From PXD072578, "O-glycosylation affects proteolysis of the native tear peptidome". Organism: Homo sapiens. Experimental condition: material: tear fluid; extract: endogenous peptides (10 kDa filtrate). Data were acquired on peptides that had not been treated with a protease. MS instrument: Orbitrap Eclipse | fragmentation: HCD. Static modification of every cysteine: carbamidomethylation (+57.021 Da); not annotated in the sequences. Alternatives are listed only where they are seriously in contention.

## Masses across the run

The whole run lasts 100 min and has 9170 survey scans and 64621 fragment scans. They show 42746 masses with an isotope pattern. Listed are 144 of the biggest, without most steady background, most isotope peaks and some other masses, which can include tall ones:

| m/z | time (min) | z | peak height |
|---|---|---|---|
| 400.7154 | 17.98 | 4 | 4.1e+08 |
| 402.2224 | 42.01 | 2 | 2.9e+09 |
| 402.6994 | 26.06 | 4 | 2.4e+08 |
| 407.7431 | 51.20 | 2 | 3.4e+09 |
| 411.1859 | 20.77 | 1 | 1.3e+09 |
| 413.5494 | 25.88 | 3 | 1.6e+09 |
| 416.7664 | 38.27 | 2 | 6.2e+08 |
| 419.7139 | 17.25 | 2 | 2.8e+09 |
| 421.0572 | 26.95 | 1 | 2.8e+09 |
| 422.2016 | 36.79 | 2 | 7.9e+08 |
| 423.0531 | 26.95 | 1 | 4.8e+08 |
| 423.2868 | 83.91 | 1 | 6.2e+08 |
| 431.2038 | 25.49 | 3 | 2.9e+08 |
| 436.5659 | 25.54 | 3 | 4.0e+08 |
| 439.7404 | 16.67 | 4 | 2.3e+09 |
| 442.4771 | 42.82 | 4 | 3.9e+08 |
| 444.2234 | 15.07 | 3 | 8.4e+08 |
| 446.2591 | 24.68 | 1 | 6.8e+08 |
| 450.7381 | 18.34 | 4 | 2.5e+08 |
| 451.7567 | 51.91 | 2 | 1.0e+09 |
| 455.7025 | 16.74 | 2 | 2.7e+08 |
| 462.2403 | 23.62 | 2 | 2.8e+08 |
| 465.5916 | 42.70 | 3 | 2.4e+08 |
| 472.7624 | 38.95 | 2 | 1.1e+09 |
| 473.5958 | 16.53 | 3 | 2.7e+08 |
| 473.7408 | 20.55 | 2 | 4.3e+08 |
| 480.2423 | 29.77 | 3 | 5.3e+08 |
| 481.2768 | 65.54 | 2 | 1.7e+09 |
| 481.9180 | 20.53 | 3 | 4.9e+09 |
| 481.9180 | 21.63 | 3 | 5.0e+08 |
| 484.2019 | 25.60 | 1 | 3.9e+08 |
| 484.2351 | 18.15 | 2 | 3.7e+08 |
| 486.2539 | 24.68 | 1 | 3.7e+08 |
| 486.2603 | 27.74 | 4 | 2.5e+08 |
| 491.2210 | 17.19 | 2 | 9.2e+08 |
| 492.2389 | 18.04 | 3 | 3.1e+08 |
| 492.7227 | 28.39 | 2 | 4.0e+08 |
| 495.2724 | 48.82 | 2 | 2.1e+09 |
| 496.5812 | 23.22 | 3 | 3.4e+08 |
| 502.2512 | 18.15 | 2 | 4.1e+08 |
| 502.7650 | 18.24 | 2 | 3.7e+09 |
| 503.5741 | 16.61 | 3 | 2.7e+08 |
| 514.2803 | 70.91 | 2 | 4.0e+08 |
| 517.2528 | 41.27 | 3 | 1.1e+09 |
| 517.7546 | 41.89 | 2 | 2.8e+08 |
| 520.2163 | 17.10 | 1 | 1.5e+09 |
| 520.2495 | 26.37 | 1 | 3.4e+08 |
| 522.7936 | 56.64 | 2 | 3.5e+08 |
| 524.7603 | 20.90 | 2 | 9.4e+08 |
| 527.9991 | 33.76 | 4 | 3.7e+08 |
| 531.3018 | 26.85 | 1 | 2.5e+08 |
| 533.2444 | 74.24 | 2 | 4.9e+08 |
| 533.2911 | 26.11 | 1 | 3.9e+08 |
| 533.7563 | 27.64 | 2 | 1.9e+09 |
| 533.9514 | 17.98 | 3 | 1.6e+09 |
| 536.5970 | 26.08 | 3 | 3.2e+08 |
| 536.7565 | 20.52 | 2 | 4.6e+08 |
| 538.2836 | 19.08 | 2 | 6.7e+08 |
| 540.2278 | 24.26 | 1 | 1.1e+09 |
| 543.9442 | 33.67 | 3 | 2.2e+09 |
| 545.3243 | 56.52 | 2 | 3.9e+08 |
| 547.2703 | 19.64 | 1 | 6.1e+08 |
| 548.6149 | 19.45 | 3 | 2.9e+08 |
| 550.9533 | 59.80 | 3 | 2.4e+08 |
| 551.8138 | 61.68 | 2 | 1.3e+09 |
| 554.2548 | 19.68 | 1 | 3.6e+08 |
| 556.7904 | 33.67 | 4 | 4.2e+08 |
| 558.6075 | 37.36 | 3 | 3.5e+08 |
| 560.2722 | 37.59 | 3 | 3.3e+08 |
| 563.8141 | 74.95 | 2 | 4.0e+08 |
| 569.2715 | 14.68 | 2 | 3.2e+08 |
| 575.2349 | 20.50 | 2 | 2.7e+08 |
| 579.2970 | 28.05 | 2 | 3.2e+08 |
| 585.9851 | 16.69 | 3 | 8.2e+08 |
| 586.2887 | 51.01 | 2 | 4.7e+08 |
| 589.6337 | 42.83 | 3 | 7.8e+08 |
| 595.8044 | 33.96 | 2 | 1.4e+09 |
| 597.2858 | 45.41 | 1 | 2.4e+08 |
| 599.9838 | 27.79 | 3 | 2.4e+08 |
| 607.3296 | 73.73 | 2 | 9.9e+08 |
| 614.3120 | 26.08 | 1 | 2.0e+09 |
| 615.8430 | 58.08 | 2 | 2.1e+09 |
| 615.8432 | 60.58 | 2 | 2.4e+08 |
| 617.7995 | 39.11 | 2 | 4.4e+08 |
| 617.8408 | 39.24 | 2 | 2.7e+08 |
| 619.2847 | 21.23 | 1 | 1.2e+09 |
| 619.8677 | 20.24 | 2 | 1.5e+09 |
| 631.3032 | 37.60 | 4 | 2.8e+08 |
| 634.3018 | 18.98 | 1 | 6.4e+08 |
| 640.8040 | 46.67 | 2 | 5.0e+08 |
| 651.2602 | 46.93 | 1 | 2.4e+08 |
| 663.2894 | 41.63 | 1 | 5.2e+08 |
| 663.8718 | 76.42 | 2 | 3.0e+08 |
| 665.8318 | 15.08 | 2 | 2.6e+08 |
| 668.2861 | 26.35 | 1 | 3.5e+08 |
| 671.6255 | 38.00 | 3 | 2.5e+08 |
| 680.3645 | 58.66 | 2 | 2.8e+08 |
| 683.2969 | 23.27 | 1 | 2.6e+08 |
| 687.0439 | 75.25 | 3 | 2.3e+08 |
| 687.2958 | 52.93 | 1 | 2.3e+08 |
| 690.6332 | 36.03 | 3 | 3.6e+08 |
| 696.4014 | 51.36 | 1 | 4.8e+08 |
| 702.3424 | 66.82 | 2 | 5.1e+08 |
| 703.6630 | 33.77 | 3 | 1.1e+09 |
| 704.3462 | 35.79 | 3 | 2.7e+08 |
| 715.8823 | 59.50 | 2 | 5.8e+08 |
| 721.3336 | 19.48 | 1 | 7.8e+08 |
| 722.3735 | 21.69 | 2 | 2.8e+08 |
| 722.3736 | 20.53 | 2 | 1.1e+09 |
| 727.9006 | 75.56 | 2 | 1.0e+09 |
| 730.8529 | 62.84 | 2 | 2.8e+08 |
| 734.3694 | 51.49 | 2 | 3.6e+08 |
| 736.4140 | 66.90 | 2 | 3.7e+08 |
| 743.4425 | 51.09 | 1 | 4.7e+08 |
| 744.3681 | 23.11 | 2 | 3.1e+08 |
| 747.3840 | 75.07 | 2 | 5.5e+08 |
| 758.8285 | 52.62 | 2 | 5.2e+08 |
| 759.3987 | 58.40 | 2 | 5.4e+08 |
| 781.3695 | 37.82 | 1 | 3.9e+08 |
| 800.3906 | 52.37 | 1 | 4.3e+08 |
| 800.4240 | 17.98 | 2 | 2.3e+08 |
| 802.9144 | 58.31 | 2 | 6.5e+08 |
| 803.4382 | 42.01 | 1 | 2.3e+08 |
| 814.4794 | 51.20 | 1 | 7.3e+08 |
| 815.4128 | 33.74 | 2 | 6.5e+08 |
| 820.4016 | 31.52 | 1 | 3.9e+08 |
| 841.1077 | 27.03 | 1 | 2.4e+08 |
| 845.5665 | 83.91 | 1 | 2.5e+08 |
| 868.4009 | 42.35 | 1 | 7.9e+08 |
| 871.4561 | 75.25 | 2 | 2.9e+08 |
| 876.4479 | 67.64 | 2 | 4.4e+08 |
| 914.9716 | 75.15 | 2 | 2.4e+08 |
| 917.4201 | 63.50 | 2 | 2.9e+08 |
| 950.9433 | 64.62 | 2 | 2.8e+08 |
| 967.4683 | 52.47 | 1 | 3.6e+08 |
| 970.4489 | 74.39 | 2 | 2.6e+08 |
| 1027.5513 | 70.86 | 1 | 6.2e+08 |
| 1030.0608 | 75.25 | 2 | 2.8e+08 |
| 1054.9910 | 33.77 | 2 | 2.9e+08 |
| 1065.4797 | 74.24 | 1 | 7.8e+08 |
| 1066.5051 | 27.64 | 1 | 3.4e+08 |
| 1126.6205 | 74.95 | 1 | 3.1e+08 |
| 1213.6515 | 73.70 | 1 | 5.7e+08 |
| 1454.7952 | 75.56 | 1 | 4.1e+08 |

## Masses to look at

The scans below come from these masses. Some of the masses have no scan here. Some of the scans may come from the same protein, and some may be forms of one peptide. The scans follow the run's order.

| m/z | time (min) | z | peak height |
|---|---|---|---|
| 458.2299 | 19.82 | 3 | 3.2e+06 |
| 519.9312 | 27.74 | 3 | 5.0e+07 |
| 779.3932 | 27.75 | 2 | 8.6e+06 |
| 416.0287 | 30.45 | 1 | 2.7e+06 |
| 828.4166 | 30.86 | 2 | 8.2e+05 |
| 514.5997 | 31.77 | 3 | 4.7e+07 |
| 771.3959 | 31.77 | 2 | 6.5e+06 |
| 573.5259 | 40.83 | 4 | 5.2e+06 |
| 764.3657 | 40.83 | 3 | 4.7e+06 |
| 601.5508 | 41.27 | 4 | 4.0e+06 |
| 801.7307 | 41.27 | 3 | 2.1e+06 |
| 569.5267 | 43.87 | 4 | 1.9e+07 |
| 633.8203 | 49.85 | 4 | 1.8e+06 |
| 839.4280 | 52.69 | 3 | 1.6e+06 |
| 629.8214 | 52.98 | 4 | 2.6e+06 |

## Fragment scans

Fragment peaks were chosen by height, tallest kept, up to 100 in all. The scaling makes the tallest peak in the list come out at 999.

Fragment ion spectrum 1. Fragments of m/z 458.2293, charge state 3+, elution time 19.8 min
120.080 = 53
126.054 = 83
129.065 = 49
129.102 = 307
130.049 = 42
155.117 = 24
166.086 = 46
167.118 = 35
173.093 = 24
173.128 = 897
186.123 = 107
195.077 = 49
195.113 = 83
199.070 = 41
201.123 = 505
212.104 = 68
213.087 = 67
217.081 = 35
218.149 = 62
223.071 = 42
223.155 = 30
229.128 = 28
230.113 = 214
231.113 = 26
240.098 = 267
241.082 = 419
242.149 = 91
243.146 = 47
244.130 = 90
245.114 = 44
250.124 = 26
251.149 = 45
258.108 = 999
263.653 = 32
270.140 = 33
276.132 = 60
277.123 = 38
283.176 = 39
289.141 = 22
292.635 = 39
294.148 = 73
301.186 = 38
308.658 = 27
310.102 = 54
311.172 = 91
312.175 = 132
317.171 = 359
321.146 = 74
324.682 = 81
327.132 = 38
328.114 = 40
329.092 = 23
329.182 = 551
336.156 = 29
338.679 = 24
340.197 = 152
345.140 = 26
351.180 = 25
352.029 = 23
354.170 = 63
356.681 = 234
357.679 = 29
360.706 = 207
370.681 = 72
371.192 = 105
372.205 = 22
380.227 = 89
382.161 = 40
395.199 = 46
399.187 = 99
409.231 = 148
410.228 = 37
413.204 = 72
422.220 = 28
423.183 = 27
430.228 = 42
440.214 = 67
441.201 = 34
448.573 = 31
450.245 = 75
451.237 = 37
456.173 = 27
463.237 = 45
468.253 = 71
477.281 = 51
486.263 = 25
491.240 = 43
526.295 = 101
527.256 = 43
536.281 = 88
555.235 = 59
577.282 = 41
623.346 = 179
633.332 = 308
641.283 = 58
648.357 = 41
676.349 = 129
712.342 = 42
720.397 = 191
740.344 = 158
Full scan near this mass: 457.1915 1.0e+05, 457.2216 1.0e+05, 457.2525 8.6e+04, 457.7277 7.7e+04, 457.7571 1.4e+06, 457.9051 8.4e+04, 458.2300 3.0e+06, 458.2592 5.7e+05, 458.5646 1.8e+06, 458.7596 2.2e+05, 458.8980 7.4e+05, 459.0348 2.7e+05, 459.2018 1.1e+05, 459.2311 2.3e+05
Identified fragments: 120.080 is imm(F); 166.086 is y1; 186.123 is b2; 243.146 is b3; 277.123 is y2-NH3; 292.635 is b6 2+; 294.148 is y2; 308.658 is y6-NH3 2+; 317.171 is y6 2+; 321.146 is b7 2+; 370.681 is b8 2+; 536.281 is y5; 577.282 is b7-CH4SO; 633.332 is y6; 641.283 is b7; 676.349 is b8-CH4SO; 740.344 is b8
First choice: GKGM(+15.99)HGGVPGGKQF
Assignment confidence: highly likely, 90%

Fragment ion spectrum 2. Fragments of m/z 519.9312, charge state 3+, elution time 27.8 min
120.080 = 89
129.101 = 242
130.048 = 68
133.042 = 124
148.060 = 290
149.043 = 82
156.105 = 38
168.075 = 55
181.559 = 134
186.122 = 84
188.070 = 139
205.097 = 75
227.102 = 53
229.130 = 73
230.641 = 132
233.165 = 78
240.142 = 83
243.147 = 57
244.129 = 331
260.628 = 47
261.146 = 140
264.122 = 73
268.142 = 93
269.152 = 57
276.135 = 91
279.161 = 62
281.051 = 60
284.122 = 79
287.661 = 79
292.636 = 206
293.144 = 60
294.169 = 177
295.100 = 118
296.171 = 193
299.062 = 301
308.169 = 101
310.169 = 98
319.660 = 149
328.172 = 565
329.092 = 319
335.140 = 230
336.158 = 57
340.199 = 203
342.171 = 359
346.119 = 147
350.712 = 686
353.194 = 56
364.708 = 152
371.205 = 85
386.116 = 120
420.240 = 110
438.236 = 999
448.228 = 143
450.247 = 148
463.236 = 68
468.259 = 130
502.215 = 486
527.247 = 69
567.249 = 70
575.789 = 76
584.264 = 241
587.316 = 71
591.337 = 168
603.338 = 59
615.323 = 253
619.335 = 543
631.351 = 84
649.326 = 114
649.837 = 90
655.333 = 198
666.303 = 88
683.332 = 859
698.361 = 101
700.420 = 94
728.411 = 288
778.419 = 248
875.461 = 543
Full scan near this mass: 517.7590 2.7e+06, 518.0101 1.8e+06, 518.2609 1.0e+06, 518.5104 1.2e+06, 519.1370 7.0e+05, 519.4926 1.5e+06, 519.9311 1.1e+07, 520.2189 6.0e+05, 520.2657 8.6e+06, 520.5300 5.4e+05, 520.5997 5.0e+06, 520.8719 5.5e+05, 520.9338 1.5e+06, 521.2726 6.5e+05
Identified fragments: 120.080 is imm(F); 130.048 is y1-H2O; 148.060 is y1; 186.122 is b2; 227.102 is b4-NH3 2+; 243.147 is int. GGK; 261.146 is y2; 264.122 is b5 2+; 284.122 is b6-NH3 2+; 292.636 is b6 2+; 340.199 is int. PGGK; 342.171 is b7 2+; 371.205 is int. GGKQ; 438.236 is y8 2+; 468.259 is int. PGGKQ; 527.247 is b5; 575.789 is b12 2+; 584.264 is b6; 615.323 is int. PGGKQF; 619.335 is b7-CH4SO; 649.326 is b13 2+; 655.333 is a7; 666.303 is b7-NH3; 683.332 is b7; 778.419 is y7; 875.461 is y8
First choice: KGM(+15.99)HGGVPGGKQFIE
Assignment confidence: almost certain, 98%

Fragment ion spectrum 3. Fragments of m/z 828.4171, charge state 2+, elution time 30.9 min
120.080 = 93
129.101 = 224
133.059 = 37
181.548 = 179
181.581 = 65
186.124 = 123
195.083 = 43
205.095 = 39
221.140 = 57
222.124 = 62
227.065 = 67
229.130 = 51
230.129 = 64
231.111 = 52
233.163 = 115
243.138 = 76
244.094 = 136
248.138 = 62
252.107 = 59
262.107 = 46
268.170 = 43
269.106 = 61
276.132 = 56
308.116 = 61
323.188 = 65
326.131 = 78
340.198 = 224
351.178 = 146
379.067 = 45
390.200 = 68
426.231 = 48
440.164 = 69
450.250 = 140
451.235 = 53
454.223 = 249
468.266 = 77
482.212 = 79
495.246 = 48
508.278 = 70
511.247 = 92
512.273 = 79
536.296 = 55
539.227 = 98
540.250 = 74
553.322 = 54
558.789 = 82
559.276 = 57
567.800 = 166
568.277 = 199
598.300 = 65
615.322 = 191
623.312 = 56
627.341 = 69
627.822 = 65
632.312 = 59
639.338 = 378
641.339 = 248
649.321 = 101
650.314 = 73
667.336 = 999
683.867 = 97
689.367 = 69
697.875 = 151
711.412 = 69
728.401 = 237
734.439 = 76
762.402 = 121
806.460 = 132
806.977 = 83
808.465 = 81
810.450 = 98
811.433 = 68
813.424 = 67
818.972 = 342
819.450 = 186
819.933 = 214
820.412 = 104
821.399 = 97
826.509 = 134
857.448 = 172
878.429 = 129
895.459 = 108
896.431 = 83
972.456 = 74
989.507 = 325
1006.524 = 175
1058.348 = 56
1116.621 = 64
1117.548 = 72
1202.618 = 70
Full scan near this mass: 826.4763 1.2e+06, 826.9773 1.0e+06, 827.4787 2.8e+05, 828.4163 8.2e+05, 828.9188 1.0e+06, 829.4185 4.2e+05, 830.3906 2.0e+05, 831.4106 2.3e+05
Identified fragments: 120.080 is imm(F); 133.059 is y1; 186.124 is b2; 244.094 is y2-H2O; 252.107 is int. HGG; 262.107 is y2; 326.131 is int. GMH; 340.198 is int. PGGK; 351.178 is int. HGGV; 390.200 is int. FIE; 426.231 is a4; 454.223 is b4; 495.246 is b11-NH3 2+; 511.247 is b5; 558.789 is b12-H2O 2+; 559.276 is b12-NH3 2+; 567.800 is b12 2+; 568.277 is b6; 615.322 is int. PGGKQF; 632.312 is y5-H2O; 639.338 is a7; 641.339 is b13 2+; 649.321 is b7-H2O; 650.314 is y5; 667.336 is b7; 689.367 is b14-NH3 2+; 697.875 is b14 2+; 762.402 is b15 2+; 821.399 is b9; 878.429 is b10; 989.507 is y9; 1006.524 is b11; 1117.548 is b12-NH3; 1202.618 is y12
First choice: KGMHGGVPGGKQFIEN
Assignment confidence: almost certain, 99%

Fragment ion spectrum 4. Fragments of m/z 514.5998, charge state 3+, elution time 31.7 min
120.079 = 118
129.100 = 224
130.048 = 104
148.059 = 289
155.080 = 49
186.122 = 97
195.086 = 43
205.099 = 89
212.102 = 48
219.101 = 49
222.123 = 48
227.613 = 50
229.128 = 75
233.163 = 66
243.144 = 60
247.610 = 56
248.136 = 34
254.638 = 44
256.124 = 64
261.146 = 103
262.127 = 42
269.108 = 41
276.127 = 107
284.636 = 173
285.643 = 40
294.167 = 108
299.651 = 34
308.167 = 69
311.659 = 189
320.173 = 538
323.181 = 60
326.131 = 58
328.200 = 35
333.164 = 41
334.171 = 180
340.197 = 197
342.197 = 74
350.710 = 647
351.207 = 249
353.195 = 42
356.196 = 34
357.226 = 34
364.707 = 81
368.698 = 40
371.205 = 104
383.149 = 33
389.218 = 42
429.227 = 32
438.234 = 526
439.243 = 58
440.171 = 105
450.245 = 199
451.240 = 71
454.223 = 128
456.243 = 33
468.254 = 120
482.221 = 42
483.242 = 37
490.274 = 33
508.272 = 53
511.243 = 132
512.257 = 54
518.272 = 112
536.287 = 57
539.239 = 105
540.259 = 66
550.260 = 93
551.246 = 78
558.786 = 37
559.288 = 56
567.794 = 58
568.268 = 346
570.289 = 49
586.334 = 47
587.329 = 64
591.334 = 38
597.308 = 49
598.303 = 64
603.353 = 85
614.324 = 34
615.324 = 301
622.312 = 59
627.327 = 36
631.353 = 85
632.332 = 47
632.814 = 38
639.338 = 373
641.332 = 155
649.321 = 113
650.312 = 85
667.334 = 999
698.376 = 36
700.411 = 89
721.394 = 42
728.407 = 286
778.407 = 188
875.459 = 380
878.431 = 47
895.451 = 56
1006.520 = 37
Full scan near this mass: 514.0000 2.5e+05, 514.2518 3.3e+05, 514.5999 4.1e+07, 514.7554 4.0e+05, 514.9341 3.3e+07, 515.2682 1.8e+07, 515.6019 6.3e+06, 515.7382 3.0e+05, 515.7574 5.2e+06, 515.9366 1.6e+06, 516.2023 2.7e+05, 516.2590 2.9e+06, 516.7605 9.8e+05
Against scan 2, the neutral mass is about 15.99 Da lighter. The peaks in common include scan 2's b2, y1, y2, y7, y8 and y8 2+. Moved by the same mass, divided by the ion's charge: scan 2's b5 to 511.243, b5 2+ to 256.124, b6 to 568.268, b6 2+ to 284.636, b7 to 667.334.
Identified fragments: 120.079 is imm(F); 130.048 is y1-H2O; 148.059 is y1; 155.080 is int. PG; 186.122 is b2; 195.086 is int. HG; 212.102 is int. PGG; 219.101 is b4-NH3 2+; 227.613 is b4 2+; 243.144 is int. GGK; 247.610 is b5-NH3 2+; 256.124 is b5 2+; 261.146 is y2; 269.108 is int. MH; 276.127 is b6-NH3 2+; 284.636 is b6 2+; 334.171 is b7 2+; 340.197 is int. PGGK; 371.205 is int. GGKQ; 383.149 is int. GMHG; 389.218 is int. QFI; 429.227 is y8-H2O 2+; 438.234 is y8 2+; 454.223 is b4; 468.254 is int. PGGKQ; 511.243 is b5; 550.260 is b6-H2O; 551.246 is b6-NH3; 558.786 is b12-H2O 2+; 559.288 is b12-NH3 2+; 567.794 is b12 2+; 568.268 is b6; 615.324 is int. PGGKQF; 632.332 is b13-H2O 2+; 632.814 is b13-NH3 2+; 639.338 is a7; 641.332 is b13 2+; 649.321 is b7-H2O; 650.312 is b7-NH3; 667.334 is b7; 721.394 is y6; 778.407 is y7; 875.459 is y8; 878.431 is b10; 1006.520 is b11
First choice: KGMHGGVPGGKQFIE
Assignment confidence: almost certain, 99%

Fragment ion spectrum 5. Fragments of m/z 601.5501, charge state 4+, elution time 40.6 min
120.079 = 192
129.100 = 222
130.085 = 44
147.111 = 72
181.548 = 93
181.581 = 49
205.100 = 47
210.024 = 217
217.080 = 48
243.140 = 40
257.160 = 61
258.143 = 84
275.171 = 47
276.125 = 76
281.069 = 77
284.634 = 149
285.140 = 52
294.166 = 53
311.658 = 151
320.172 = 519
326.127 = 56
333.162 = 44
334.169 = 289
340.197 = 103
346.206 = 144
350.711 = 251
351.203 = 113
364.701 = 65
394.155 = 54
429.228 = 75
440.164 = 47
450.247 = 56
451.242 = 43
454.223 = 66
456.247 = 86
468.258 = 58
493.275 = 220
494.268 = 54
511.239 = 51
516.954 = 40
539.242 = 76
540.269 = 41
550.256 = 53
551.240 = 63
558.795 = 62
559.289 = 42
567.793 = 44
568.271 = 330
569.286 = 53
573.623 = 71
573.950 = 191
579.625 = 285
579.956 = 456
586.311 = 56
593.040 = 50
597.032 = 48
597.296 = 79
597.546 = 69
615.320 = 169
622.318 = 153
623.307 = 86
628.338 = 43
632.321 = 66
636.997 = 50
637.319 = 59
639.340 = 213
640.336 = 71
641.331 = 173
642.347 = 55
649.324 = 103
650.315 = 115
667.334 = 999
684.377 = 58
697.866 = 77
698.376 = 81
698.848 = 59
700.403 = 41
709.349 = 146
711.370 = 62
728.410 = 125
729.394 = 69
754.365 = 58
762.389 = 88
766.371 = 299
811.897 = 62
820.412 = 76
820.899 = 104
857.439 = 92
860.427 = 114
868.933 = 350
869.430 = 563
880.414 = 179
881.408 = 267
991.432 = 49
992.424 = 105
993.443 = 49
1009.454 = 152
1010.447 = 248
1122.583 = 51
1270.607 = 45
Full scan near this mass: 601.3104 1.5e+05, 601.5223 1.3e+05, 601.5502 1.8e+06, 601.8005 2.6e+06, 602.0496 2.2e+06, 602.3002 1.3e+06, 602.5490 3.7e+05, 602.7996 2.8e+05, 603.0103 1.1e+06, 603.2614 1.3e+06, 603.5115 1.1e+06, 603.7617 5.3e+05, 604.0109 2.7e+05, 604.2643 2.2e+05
Relative to scan 3, the neutral mass is about 747.35 Da heavier. The peaks in common include that scan's b4, b5, b6, b7, b12 2+, b13 2+, b14 2+ and b15 2+. Moved by the same mass: that scan's y1 to 880.414 (y8 here), y2 to 1009.454 (y9 here).
Identified fragments: 120.079 is imm(F); 129.100 is y1-H2O; 130.085 is y1-NH3; 147.111 is y1; 217.080 is int. SE; 257.160 is y2-H2O; 258.143 is y2-NH3; 275.171 is y2; 276.125 is b6-NH3 2+; 284.634 is b6 2+; 311.658 is y5 2+; 326.127 is int. GMH; 334.169 is b7 2+; 340.197 is int. PGGK; 346.206 is y3; 454.223 is b4; 468.258 is int. PGGKQ; 493.275 is y4; 511.239 is b5; 540.269 is a6; 550.256 is b6-H2O; 551.240 is b6-NH3; 558.795 is b12-H2O 2+; 559.289 is b12-NH3 2+; 567.793 is b12 2+; 568.271 is b6; 579.625 is y16 3+; 579.956 is y16 3+ 13C; 597.296 is precursor-NH3 4+; 597.546 is precursor-NH3 4+ 13C; 615.320 is int. PGGKQF; 622.318 is y5; 632.321 is b13-H2O 2+; 639.340 is a7; 641.331 is b13 2+; 649.324 is b7-H2O; 650.315 is b7-NH3; 667.334 is b7; 697.866 is b14 2+; 709.349 is y6; 762.389 is b15 2+; 766.371 is y7; 811.897 is y15-NH3 2+; 820.412 is y15 2+; 860.427 is b10-H2O; 868.933 is y16 2+; 869.430 is y16 2+ 13C; 880.414 is y8; 991.432 is y9-H2O; 992.424 is y9-NH3; 1009.454 is y9
First choice: KGMHGGVPGGKQFIENGSEFAQK
Assignment confidence: almost certain, 99%

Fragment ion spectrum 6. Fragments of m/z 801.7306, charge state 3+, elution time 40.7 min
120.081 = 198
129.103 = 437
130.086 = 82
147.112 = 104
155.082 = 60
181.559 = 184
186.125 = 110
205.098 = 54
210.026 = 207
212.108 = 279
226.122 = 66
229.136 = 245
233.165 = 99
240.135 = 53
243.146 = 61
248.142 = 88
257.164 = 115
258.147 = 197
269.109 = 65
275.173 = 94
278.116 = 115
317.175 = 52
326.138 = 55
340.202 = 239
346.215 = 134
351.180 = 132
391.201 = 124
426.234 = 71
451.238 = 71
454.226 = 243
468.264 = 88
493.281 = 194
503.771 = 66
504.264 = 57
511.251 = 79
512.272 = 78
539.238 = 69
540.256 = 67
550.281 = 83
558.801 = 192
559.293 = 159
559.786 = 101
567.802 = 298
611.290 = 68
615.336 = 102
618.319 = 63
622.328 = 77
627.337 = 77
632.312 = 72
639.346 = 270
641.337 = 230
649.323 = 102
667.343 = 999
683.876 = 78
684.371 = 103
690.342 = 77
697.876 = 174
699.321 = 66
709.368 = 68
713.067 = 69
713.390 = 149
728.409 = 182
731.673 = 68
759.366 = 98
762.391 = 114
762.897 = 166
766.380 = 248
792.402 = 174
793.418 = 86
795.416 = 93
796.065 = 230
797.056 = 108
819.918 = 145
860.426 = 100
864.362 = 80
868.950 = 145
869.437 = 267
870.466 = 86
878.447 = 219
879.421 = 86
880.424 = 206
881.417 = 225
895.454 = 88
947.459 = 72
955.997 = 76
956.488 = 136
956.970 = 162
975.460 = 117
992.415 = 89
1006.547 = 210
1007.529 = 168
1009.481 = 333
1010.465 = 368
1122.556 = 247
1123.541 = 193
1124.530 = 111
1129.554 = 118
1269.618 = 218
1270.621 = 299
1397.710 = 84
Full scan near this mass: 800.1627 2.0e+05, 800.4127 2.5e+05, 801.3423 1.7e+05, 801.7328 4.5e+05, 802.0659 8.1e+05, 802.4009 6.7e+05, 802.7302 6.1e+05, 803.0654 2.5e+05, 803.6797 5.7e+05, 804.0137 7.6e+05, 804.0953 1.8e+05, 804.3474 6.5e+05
The same neutral mass as scan 5, at another charge and at about the same time. Recurring here: that scan's y1, y2, y3, y4, y5, y7, y8 and y16 2+.
Identified fragments: 120.081 is imm(F); 129.103 is y1-H2O; 130.086 is y1-NH3; 147.112 is y1; 155.082 is int. PG; 186.125 is b2; 243.146 is int. GGK; 257.164 is y2-H2O; 258.147 is y2-NH3; 269.109 is int. MH; 275.173 is y2; 340.202 is int. PGGK; 346.215 is y3; 351.180 is int. HGGV; 426.234 is a4; 454.226 is b4; 468.264 is int. PGGKQ; 493.281 is y4; 503.771 is b11 2+; 511.251 is b5; 558.801 is b12-H2O 2+; 559.293 is b12-NH3 2+; 567.802 is b12 2+; 622.328 is y5; 639.346 is a7; 641.337 is b13 2+; 649.323 is b7-H2O; 667.343 is b7; 690.342 is y12-H2O 2+; 697.876 is b14 2+; 709.368 is y6; 762.391 is b15 2+; 762.897 is b15 2+ 13C; 766.380 is y7; 796.065 is precursor-NH3 3+; 860.426 is b10-H2O; 868.950 is y16 2+; 878.447 is b10; 880.424 is y8; 947.459 is b19-NH3 2+; 1006.547 is b11; 1009.481 is y9; 1122.556 is y10; 1129.554 is y22-NH3 2+; 1269.618 is y11; 1270.621 is y11 13C; 1397.710 is y12
First choice: KGMHGGVPGGKQFIENGSEFAQK
Assignment confidence: almost certain, 99%

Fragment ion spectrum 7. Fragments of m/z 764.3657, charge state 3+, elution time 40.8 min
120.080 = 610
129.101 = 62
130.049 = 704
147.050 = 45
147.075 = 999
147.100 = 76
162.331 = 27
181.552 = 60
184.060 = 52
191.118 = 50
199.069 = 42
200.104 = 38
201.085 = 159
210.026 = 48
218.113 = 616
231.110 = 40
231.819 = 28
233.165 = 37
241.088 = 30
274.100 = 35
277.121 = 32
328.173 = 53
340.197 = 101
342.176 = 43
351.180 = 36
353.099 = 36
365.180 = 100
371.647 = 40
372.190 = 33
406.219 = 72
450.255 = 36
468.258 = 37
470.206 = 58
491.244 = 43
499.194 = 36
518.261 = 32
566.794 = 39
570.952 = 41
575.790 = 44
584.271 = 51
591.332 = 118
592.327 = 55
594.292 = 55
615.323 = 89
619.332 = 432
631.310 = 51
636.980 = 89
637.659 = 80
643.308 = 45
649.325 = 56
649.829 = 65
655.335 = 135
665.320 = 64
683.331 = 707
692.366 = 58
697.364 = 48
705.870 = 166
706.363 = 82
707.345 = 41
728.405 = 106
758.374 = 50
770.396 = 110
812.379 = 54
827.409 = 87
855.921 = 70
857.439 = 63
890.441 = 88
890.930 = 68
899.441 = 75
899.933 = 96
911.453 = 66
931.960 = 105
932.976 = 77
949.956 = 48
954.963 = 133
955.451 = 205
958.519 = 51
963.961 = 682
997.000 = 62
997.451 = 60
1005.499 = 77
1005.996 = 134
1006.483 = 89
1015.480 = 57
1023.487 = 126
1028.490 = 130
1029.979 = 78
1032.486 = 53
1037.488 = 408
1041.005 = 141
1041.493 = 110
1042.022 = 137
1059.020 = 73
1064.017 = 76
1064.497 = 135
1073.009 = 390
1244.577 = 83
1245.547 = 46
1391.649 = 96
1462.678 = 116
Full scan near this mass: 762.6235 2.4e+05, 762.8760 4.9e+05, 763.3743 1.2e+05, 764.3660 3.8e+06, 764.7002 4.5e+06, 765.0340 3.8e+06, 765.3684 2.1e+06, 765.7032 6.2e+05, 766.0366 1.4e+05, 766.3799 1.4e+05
Compared with scan 2, the neutral mass is about 733.30 Da heavier. Shared peaks include that scan's b6, b7, b12 2+ and b13 2+.
Identified fragments: 120.080 is imm(F); 130.049 is y1-NH3; 147.075 is y1; 200.104 is y2-H2O; 201.085 is y2-NH3; 218.113 is y2; 274.100 is int. GSE; 340.197 is int. PGGK; 365.180 is y3; 406.219 is b4-CH4SO; 468.258 is int. PGGKQ; 518.261 is int. QFIE; 566.794 is b12-H2O 2+; 575.790 is b12 2+; 584.271 is b6; 615.323 is int. PGGKQF; 619.332 is b7-CH4SO; 649.325 is b13 2+; 649.829 is b13 2+ 13C; 655.335 is a7; 665.320 is b7-H2O; 683.331 is b7; 697.364 is b14-NH3 2+; 705.870 is b14 2+; 758.374 is precursor-H2O 3+; 770.396 is b15 2+; 827.409 is b16 2+; 855.921 is b17 2+; 890.441 is b18-H2O 2+; 890.930 is b18-NH3 2+; 899.441 is b18 2+; 911.453 is y18 2+; 954.963 is b19-H2O 2+; 955.451 is b19-NH3 2+; 958.519 is b11-CH4SO; 963.961 is b19 2+; 1005.499 is b11-NH3; 1028.490 is b20-H2O 2+; 1037.488 is b20 2+; 1064.017 is b21-H2O 2+; 1064.497 is b21-NH3 2+; 1073.009 is b21 2+
First choice: KGM(+15.99)HGGVPGGKQFIENGSEFAQ
Assignment confidence: almost certain, 98%

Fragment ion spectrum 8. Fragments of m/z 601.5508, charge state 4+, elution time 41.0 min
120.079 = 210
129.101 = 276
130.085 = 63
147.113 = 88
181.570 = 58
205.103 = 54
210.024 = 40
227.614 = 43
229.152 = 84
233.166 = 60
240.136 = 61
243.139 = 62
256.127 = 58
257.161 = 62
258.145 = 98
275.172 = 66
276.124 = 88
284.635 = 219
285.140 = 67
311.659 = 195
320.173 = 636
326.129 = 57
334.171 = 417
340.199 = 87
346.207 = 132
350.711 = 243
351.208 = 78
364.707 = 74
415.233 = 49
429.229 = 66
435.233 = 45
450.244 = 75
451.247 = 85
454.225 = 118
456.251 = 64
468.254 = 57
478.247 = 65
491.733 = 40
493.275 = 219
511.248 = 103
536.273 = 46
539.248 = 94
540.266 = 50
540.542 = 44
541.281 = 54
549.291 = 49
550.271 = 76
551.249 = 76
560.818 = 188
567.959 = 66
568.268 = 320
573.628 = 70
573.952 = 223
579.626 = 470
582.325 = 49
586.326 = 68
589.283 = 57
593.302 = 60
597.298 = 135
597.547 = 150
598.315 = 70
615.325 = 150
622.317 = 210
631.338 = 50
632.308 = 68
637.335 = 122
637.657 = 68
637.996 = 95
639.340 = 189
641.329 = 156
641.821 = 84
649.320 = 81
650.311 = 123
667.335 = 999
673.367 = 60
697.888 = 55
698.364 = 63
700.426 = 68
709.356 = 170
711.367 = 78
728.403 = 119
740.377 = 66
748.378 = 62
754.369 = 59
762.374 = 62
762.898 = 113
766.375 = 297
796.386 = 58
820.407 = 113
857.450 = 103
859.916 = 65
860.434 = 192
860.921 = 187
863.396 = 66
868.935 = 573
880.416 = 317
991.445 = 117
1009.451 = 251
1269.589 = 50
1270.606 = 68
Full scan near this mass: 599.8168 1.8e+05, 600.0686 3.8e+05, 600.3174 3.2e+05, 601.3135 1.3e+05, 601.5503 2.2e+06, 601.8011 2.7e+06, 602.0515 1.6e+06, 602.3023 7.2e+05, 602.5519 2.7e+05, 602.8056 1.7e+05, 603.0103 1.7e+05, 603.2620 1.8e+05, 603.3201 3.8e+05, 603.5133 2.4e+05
Same precursor as scan 5 and at about the same time. Shared peaks include that scan's y5 2+, y6, y7, y8, y9, y15 2+, y16 2+ and y16 3+.
Identified fragments: 120.079 is imm(F); 129.101 is y1-H2O; 130.085 is y1-NH3; 147.113 is y1; 227.614 is b4 2+; 256.127 is b5 2+; 257.161 is y2-H2O; 258.145 is y2-NH3; 275.172 is y2; 276.124 is b6-NH3 2+; 284.635 is b6 2+; 311.659 is y5 2+; 326.129 is int. GMH; 334.171 is b7 2+; 340.199 is int. PGGK; 346.207 is y3; 454.225 is b4; 468.254 is int. PGGKQ; 493.275 is y4; 511.248 is b5; 551.249 is b6-NH3; 568.268 is b6; 579.626 is y16 3+; 597.298 is precursor-NH3 4+; 597.547 is precursor-NH3 4+ 13C; 615.325 is int. PGGKQF; 622.317 is y5; 639.340 is a7; 641.329 is b13 2+; 649.320 is b7-H2O; 650.311 is b7-NH3; 667.335 is b7; 709.356 is y6; 754.369 is y13-H2O 2+; 766.375 is y7; 820.407 is y15 2+; 859.916 is y16-H2O 2+; 860.434 is b10-H2O; 863.396 is y8-NH3; 868.935 is y16 2+; 880.416 is y8; 991.445 is y9-H2O; 1009.451 is y9; 1269.589 is y11
First choice: KGMHGGVPGGKQFIENGSEFAQK
Assignment confidence: almost certain, 99%

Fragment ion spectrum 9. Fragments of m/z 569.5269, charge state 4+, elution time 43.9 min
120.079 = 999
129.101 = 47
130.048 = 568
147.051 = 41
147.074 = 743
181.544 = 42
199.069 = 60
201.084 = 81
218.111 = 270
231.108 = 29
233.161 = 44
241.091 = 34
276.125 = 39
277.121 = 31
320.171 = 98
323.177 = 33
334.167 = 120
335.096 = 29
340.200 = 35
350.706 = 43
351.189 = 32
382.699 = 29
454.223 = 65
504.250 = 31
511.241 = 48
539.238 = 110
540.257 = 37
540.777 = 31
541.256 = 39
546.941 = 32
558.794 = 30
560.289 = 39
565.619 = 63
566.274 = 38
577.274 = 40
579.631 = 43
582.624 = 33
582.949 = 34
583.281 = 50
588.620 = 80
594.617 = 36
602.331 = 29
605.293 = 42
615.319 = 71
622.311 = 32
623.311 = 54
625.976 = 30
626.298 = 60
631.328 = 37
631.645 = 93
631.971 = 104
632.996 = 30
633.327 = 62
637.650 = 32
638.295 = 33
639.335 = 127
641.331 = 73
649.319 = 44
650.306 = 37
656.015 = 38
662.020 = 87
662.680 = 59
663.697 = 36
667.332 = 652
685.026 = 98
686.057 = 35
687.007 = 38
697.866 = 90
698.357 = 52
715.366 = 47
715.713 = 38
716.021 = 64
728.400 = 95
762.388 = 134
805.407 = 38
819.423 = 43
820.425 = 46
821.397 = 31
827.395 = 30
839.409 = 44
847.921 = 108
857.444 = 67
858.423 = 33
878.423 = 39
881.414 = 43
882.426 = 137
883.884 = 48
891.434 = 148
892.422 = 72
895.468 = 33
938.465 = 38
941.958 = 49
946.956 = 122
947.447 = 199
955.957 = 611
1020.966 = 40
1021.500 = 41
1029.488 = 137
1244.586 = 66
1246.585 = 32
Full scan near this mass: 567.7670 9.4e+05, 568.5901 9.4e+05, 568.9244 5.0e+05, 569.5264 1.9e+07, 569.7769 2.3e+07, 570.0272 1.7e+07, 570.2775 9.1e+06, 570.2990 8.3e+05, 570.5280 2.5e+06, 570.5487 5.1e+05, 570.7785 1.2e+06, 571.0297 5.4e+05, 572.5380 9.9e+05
Compared with scan 7, the neutral mass is about 16.00 Da lighter. The peaks in common include that scan's y1 and y2. Moved by the same mass, divided by the ion's charge: scan 7's b7 to 667.332, b13 2+ to 641.331, b14 2+ to 697.866, b15 2+ to 762.388, b16 2+ to 819.423.
Identified fragments: 120.079 is imm(F); 130.048 is y1-NH3; 147.074 is y1; 201.084 is y2-NH3; 218.111 is y2; 276.125 is b6-NH3 2+; 334.167 is b7 2+; 382.699 is b8 2+; 454.223 is b4; 511.241 is b5; 558.794 is b12-H2O 2+; 565.619 is b17 3+; 594.617 is b18 3+; 615.319 is int. PGGKQF; 637.650 is b19 3+; 639.335 is a7; 641.331 is b13 2+; 649.319 is b7-H2O; 650.306 is b7-NH3; 667.332 is b7; 697.866 is b14 2+; 762.388 is b15 2+; 819.423 is b16 2+; 821.397 is b9; 839.409 is b17-NH3 2+; 847.921 is b17 2+; 878.423 is b10; 882.426 is b18-H2O 2+; 891.434 is b18 2+; 946.956 is b19-H2O 2+; 947.447 is b19-NH3 2+; 955.957 is b19 2+; 1020.966 is b20-NH3 2+; 1029.488 is b20 2+
First choice: KGMHGGVPGGKQFIENGSEFAQ
Assignment confidence: almost certain, 99%

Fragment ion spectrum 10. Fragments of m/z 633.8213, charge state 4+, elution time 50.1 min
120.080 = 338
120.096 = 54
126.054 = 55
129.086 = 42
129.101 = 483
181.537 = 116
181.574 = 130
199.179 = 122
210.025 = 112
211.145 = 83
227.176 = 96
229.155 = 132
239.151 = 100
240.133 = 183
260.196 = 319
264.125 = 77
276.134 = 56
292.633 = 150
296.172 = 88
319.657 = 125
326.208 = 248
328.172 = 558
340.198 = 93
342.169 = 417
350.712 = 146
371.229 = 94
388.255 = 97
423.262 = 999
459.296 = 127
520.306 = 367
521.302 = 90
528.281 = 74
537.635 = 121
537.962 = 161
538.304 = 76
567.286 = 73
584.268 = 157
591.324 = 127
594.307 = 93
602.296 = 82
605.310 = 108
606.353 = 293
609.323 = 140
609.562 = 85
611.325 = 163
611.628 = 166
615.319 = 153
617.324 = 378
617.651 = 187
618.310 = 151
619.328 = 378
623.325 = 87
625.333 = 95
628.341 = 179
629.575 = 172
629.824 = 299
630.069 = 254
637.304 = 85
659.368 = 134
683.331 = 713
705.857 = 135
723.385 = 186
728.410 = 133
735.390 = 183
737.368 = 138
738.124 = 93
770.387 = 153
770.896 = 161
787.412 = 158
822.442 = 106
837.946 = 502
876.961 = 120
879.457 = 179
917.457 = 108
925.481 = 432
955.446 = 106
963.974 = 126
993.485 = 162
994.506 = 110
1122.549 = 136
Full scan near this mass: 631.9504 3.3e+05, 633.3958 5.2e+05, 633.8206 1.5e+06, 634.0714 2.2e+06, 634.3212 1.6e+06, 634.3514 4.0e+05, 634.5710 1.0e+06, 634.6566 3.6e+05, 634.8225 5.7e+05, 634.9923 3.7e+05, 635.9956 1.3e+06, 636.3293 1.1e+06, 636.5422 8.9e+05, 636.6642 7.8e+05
Relative to scan 7, this peptide measures about 241.18 Da heavier. Shared peaks include that scan's b6, b7, b14 2+, b15 2+ and b19 2+. Moved by the same mass: that scan's y1 to 388.255 (y3 here), y2 to 459.296 (y4 here), y3 to 606.353 (y5 here).
Identified fragments: 120.080 is imm(F); 260.196 is y2; 264.125 is b5 2+; 292.633 is b6 2+; 340.198 is int. PGGK; 342.169 is b7 2+; 371.229 is y3-NH3; 388.255 is y3; 459.296 is y4; 567.286 is b12-NH3 2+; 584.268 is b6; 606.353 is y5; 609.323 is y11-H2O 2+; 617.324 is y17 3+; 618.310 is y11 2+; 619.328 is b7-CH4SO; 629.575 is precursor-NH3 4+; 629.824 is precursor-NH3 4+ 13C; 630.069 is precursor-NH3 4+ 13C2; 683.331 is b7; 705.857 is b14 2+; 735.390 is y6; 770.387 is b15 2+; 770.896 is b15 2+ 13C; 822.442 is y7; 876.961 is y16 2+; 879.457 is y8; 925.481 is y17 2+; 955.446 is b19-NH3 2+; 963.974 is b19 2+; 993.485 is y9; 994.506 is y19-H2O 2+; 1122.549 is y10
First choice: KGM(+15.99)HGGVPGGKQFIENGSEFAQKL
Assignment confidence: almost certain, 98%

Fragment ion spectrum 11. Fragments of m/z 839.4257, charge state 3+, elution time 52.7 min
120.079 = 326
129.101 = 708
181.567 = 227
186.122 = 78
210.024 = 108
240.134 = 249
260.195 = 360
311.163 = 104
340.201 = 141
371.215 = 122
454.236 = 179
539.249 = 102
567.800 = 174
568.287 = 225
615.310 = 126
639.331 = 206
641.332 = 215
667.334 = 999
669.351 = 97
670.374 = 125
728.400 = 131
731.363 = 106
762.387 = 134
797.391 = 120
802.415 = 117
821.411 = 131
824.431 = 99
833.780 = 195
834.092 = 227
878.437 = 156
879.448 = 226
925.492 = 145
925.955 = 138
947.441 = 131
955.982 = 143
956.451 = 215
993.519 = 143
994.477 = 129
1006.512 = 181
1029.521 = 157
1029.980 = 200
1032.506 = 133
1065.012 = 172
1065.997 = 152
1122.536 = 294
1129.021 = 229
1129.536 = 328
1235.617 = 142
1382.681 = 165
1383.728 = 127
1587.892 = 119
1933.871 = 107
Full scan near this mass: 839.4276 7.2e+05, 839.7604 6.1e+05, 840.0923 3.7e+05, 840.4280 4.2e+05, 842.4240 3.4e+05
Compared with scan 10, this peptide measures about 16.00 Da lighter. Recurring here: that scan's y2, y8, y10 and y17 2+. Shifted by that mass, divided by the ion's charge: scan 10's b7 to 667.334, b15 2+ to 762.387.
Identified fragments: 120.079 is imm(F); 186.122 is b2; 260.195 is y2; 567.800 is b12 2+; 641.332 is b13 2+; 667.334 is b7; 762.387 is b15 2+; 821.411 is b9; 878.437 is b10; 879.448 is y8; 925.492 is y17 2+; 947.441 is b19-NH3 2+; 993.519 is y9; 1006.512 is b11; 1065.012 is b21 2+; 1122.536 is y10; 1235.617 is y11; 1382.681 is y12
First choice: KGMHGGVPGGKQFIENGSEFAQKL
Assignment confidence: almost certain, 99%

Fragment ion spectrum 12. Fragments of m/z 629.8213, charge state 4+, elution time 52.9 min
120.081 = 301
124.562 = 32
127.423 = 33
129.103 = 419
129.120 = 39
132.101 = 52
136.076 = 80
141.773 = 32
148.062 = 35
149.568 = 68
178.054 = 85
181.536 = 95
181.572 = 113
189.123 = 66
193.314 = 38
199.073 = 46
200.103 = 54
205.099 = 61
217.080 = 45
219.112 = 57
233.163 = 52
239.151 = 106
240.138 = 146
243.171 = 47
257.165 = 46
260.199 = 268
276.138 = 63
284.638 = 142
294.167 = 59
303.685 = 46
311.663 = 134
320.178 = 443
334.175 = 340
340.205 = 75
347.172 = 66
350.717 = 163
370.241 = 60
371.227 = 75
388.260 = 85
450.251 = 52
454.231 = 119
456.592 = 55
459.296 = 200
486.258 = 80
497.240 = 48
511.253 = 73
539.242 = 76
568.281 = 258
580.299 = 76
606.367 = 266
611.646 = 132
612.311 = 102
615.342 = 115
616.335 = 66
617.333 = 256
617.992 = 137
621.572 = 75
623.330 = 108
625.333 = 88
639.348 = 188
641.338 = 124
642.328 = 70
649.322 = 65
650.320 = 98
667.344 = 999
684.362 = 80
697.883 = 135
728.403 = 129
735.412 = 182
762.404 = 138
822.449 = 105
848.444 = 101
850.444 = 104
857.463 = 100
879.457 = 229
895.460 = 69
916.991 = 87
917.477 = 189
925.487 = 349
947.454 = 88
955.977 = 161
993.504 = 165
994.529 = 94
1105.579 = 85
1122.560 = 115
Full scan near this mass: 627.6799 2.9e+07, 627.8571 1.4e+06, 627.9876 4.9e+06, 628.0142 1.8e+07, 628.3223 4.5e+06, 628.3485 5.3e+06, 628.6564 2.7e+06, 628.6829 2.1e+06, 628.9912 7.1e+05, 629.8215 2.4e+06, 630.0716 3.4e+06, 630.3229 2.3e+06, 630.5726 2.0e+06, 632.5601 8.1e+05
Same neutral mass as scan 11, in a different charge state and at about the same time. Recurring here: that scan's b7, b13 2+, b15 2+, y2, y8, y9, y10 and y17 2+.
Identified fragments: 120.081 is imm(F); 132.101 is y1; 200.103 is int. AQ; 243.171 is y2-NH3; 257.165 is int. KQ; 260.199 is y2; 276.138 is int. QF; 284.638 is b6 2+; 303.685 is y5 2+; 334.175 is b7 2+; 371.227 is y3-NH3; 388.260 is y3; 454.231 is b4; 459.296 is y4; 511.253 is b5; 568.281 is b6; 606.367 is y5; 617.333 is y17 3+; 625.333 is precursor-H2O 4+; 639.348 is a7; 641.338 is b13 2+; 649.322 is b7-H2O; 650.320 is b7-NH3; 667.344 is b7; 697.883 is b14 2+; 735.412 is y6; 762.404 is b15 2+; 822.449 is y7; 848.444 is y15 2+; 879.457 is y8; 916.991 is y17-NH3 2+; 925.487 is y17 2+; 947.454 is b19-NH3 2+; 955.977 is b19 2+; 993.504 is y9; 994.529 is y19-H2O 2+; 1122.560 is y10
First choice: KGMHGGVPGGKQFIENGSEFAQKL
Assignment confidence: almost certain, 99%

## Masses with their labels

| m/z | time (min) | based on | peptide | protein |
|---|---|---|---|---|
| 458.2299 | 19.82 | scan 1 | GKGM(+15.99)HGGVPGGKQF | LACRT |
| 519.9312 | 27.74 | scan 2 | KGM(+15.99)HGGVPGGKQFIE | LACRT |
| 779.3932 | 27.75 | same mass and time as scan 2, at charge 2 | KGM(+15.99)HGGVPGGKQFIE | LACRT |
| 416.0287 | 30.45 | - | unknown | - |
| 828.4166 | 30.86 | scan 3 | KGMHGGVPGGKQFIEN | LACRT |
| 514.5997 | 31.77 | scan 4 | KGMHGGVPGGKQFIE | LACRT |
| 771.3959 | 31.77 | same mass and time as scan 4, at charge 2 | KGMHGGVPGGKQFIE | LACRT |
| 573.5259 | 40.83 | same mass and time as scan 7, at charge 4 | KGM(+15.99)HGGVPGGKQFIENGSEFAQ | LACRT |
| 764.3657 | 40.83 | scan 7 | KGM(+15.99)HGGVPGGKQFIENGSEFAQ | LACRT |
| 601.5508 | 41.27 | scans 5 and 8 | KGMHGGVPGGKQFIENGSEFAQK | LACRT |
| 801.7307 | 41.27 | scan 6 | KGMHGGVPGGKQFIENGSEFAQK | LACRT |
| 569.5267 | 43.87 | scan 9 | KGMHGGVPGGKQFIENGSEFAQ | LACRT |
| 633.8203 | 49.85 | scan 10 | KGM(+15.99)HGGVPGGKQFIENGSEFAQKL | LACRT |
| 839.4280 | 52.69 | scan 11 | KGMHGGVPGGKQFIENGSEFAQKL | LACRT |
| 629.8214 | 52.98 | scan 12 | KGMHGGVPGGKQFIENGSEFAQKL | LACRT |

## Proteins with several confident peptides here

- Scans 1, 2, 3, 4, 5, 6, 7, 8, 9, 10, 11 and 12: 6 peptides of Extracellular glycoprotein lacritin (LACRT, Q9GZZ8). These scans cover residues 103-127 of its 138 residues.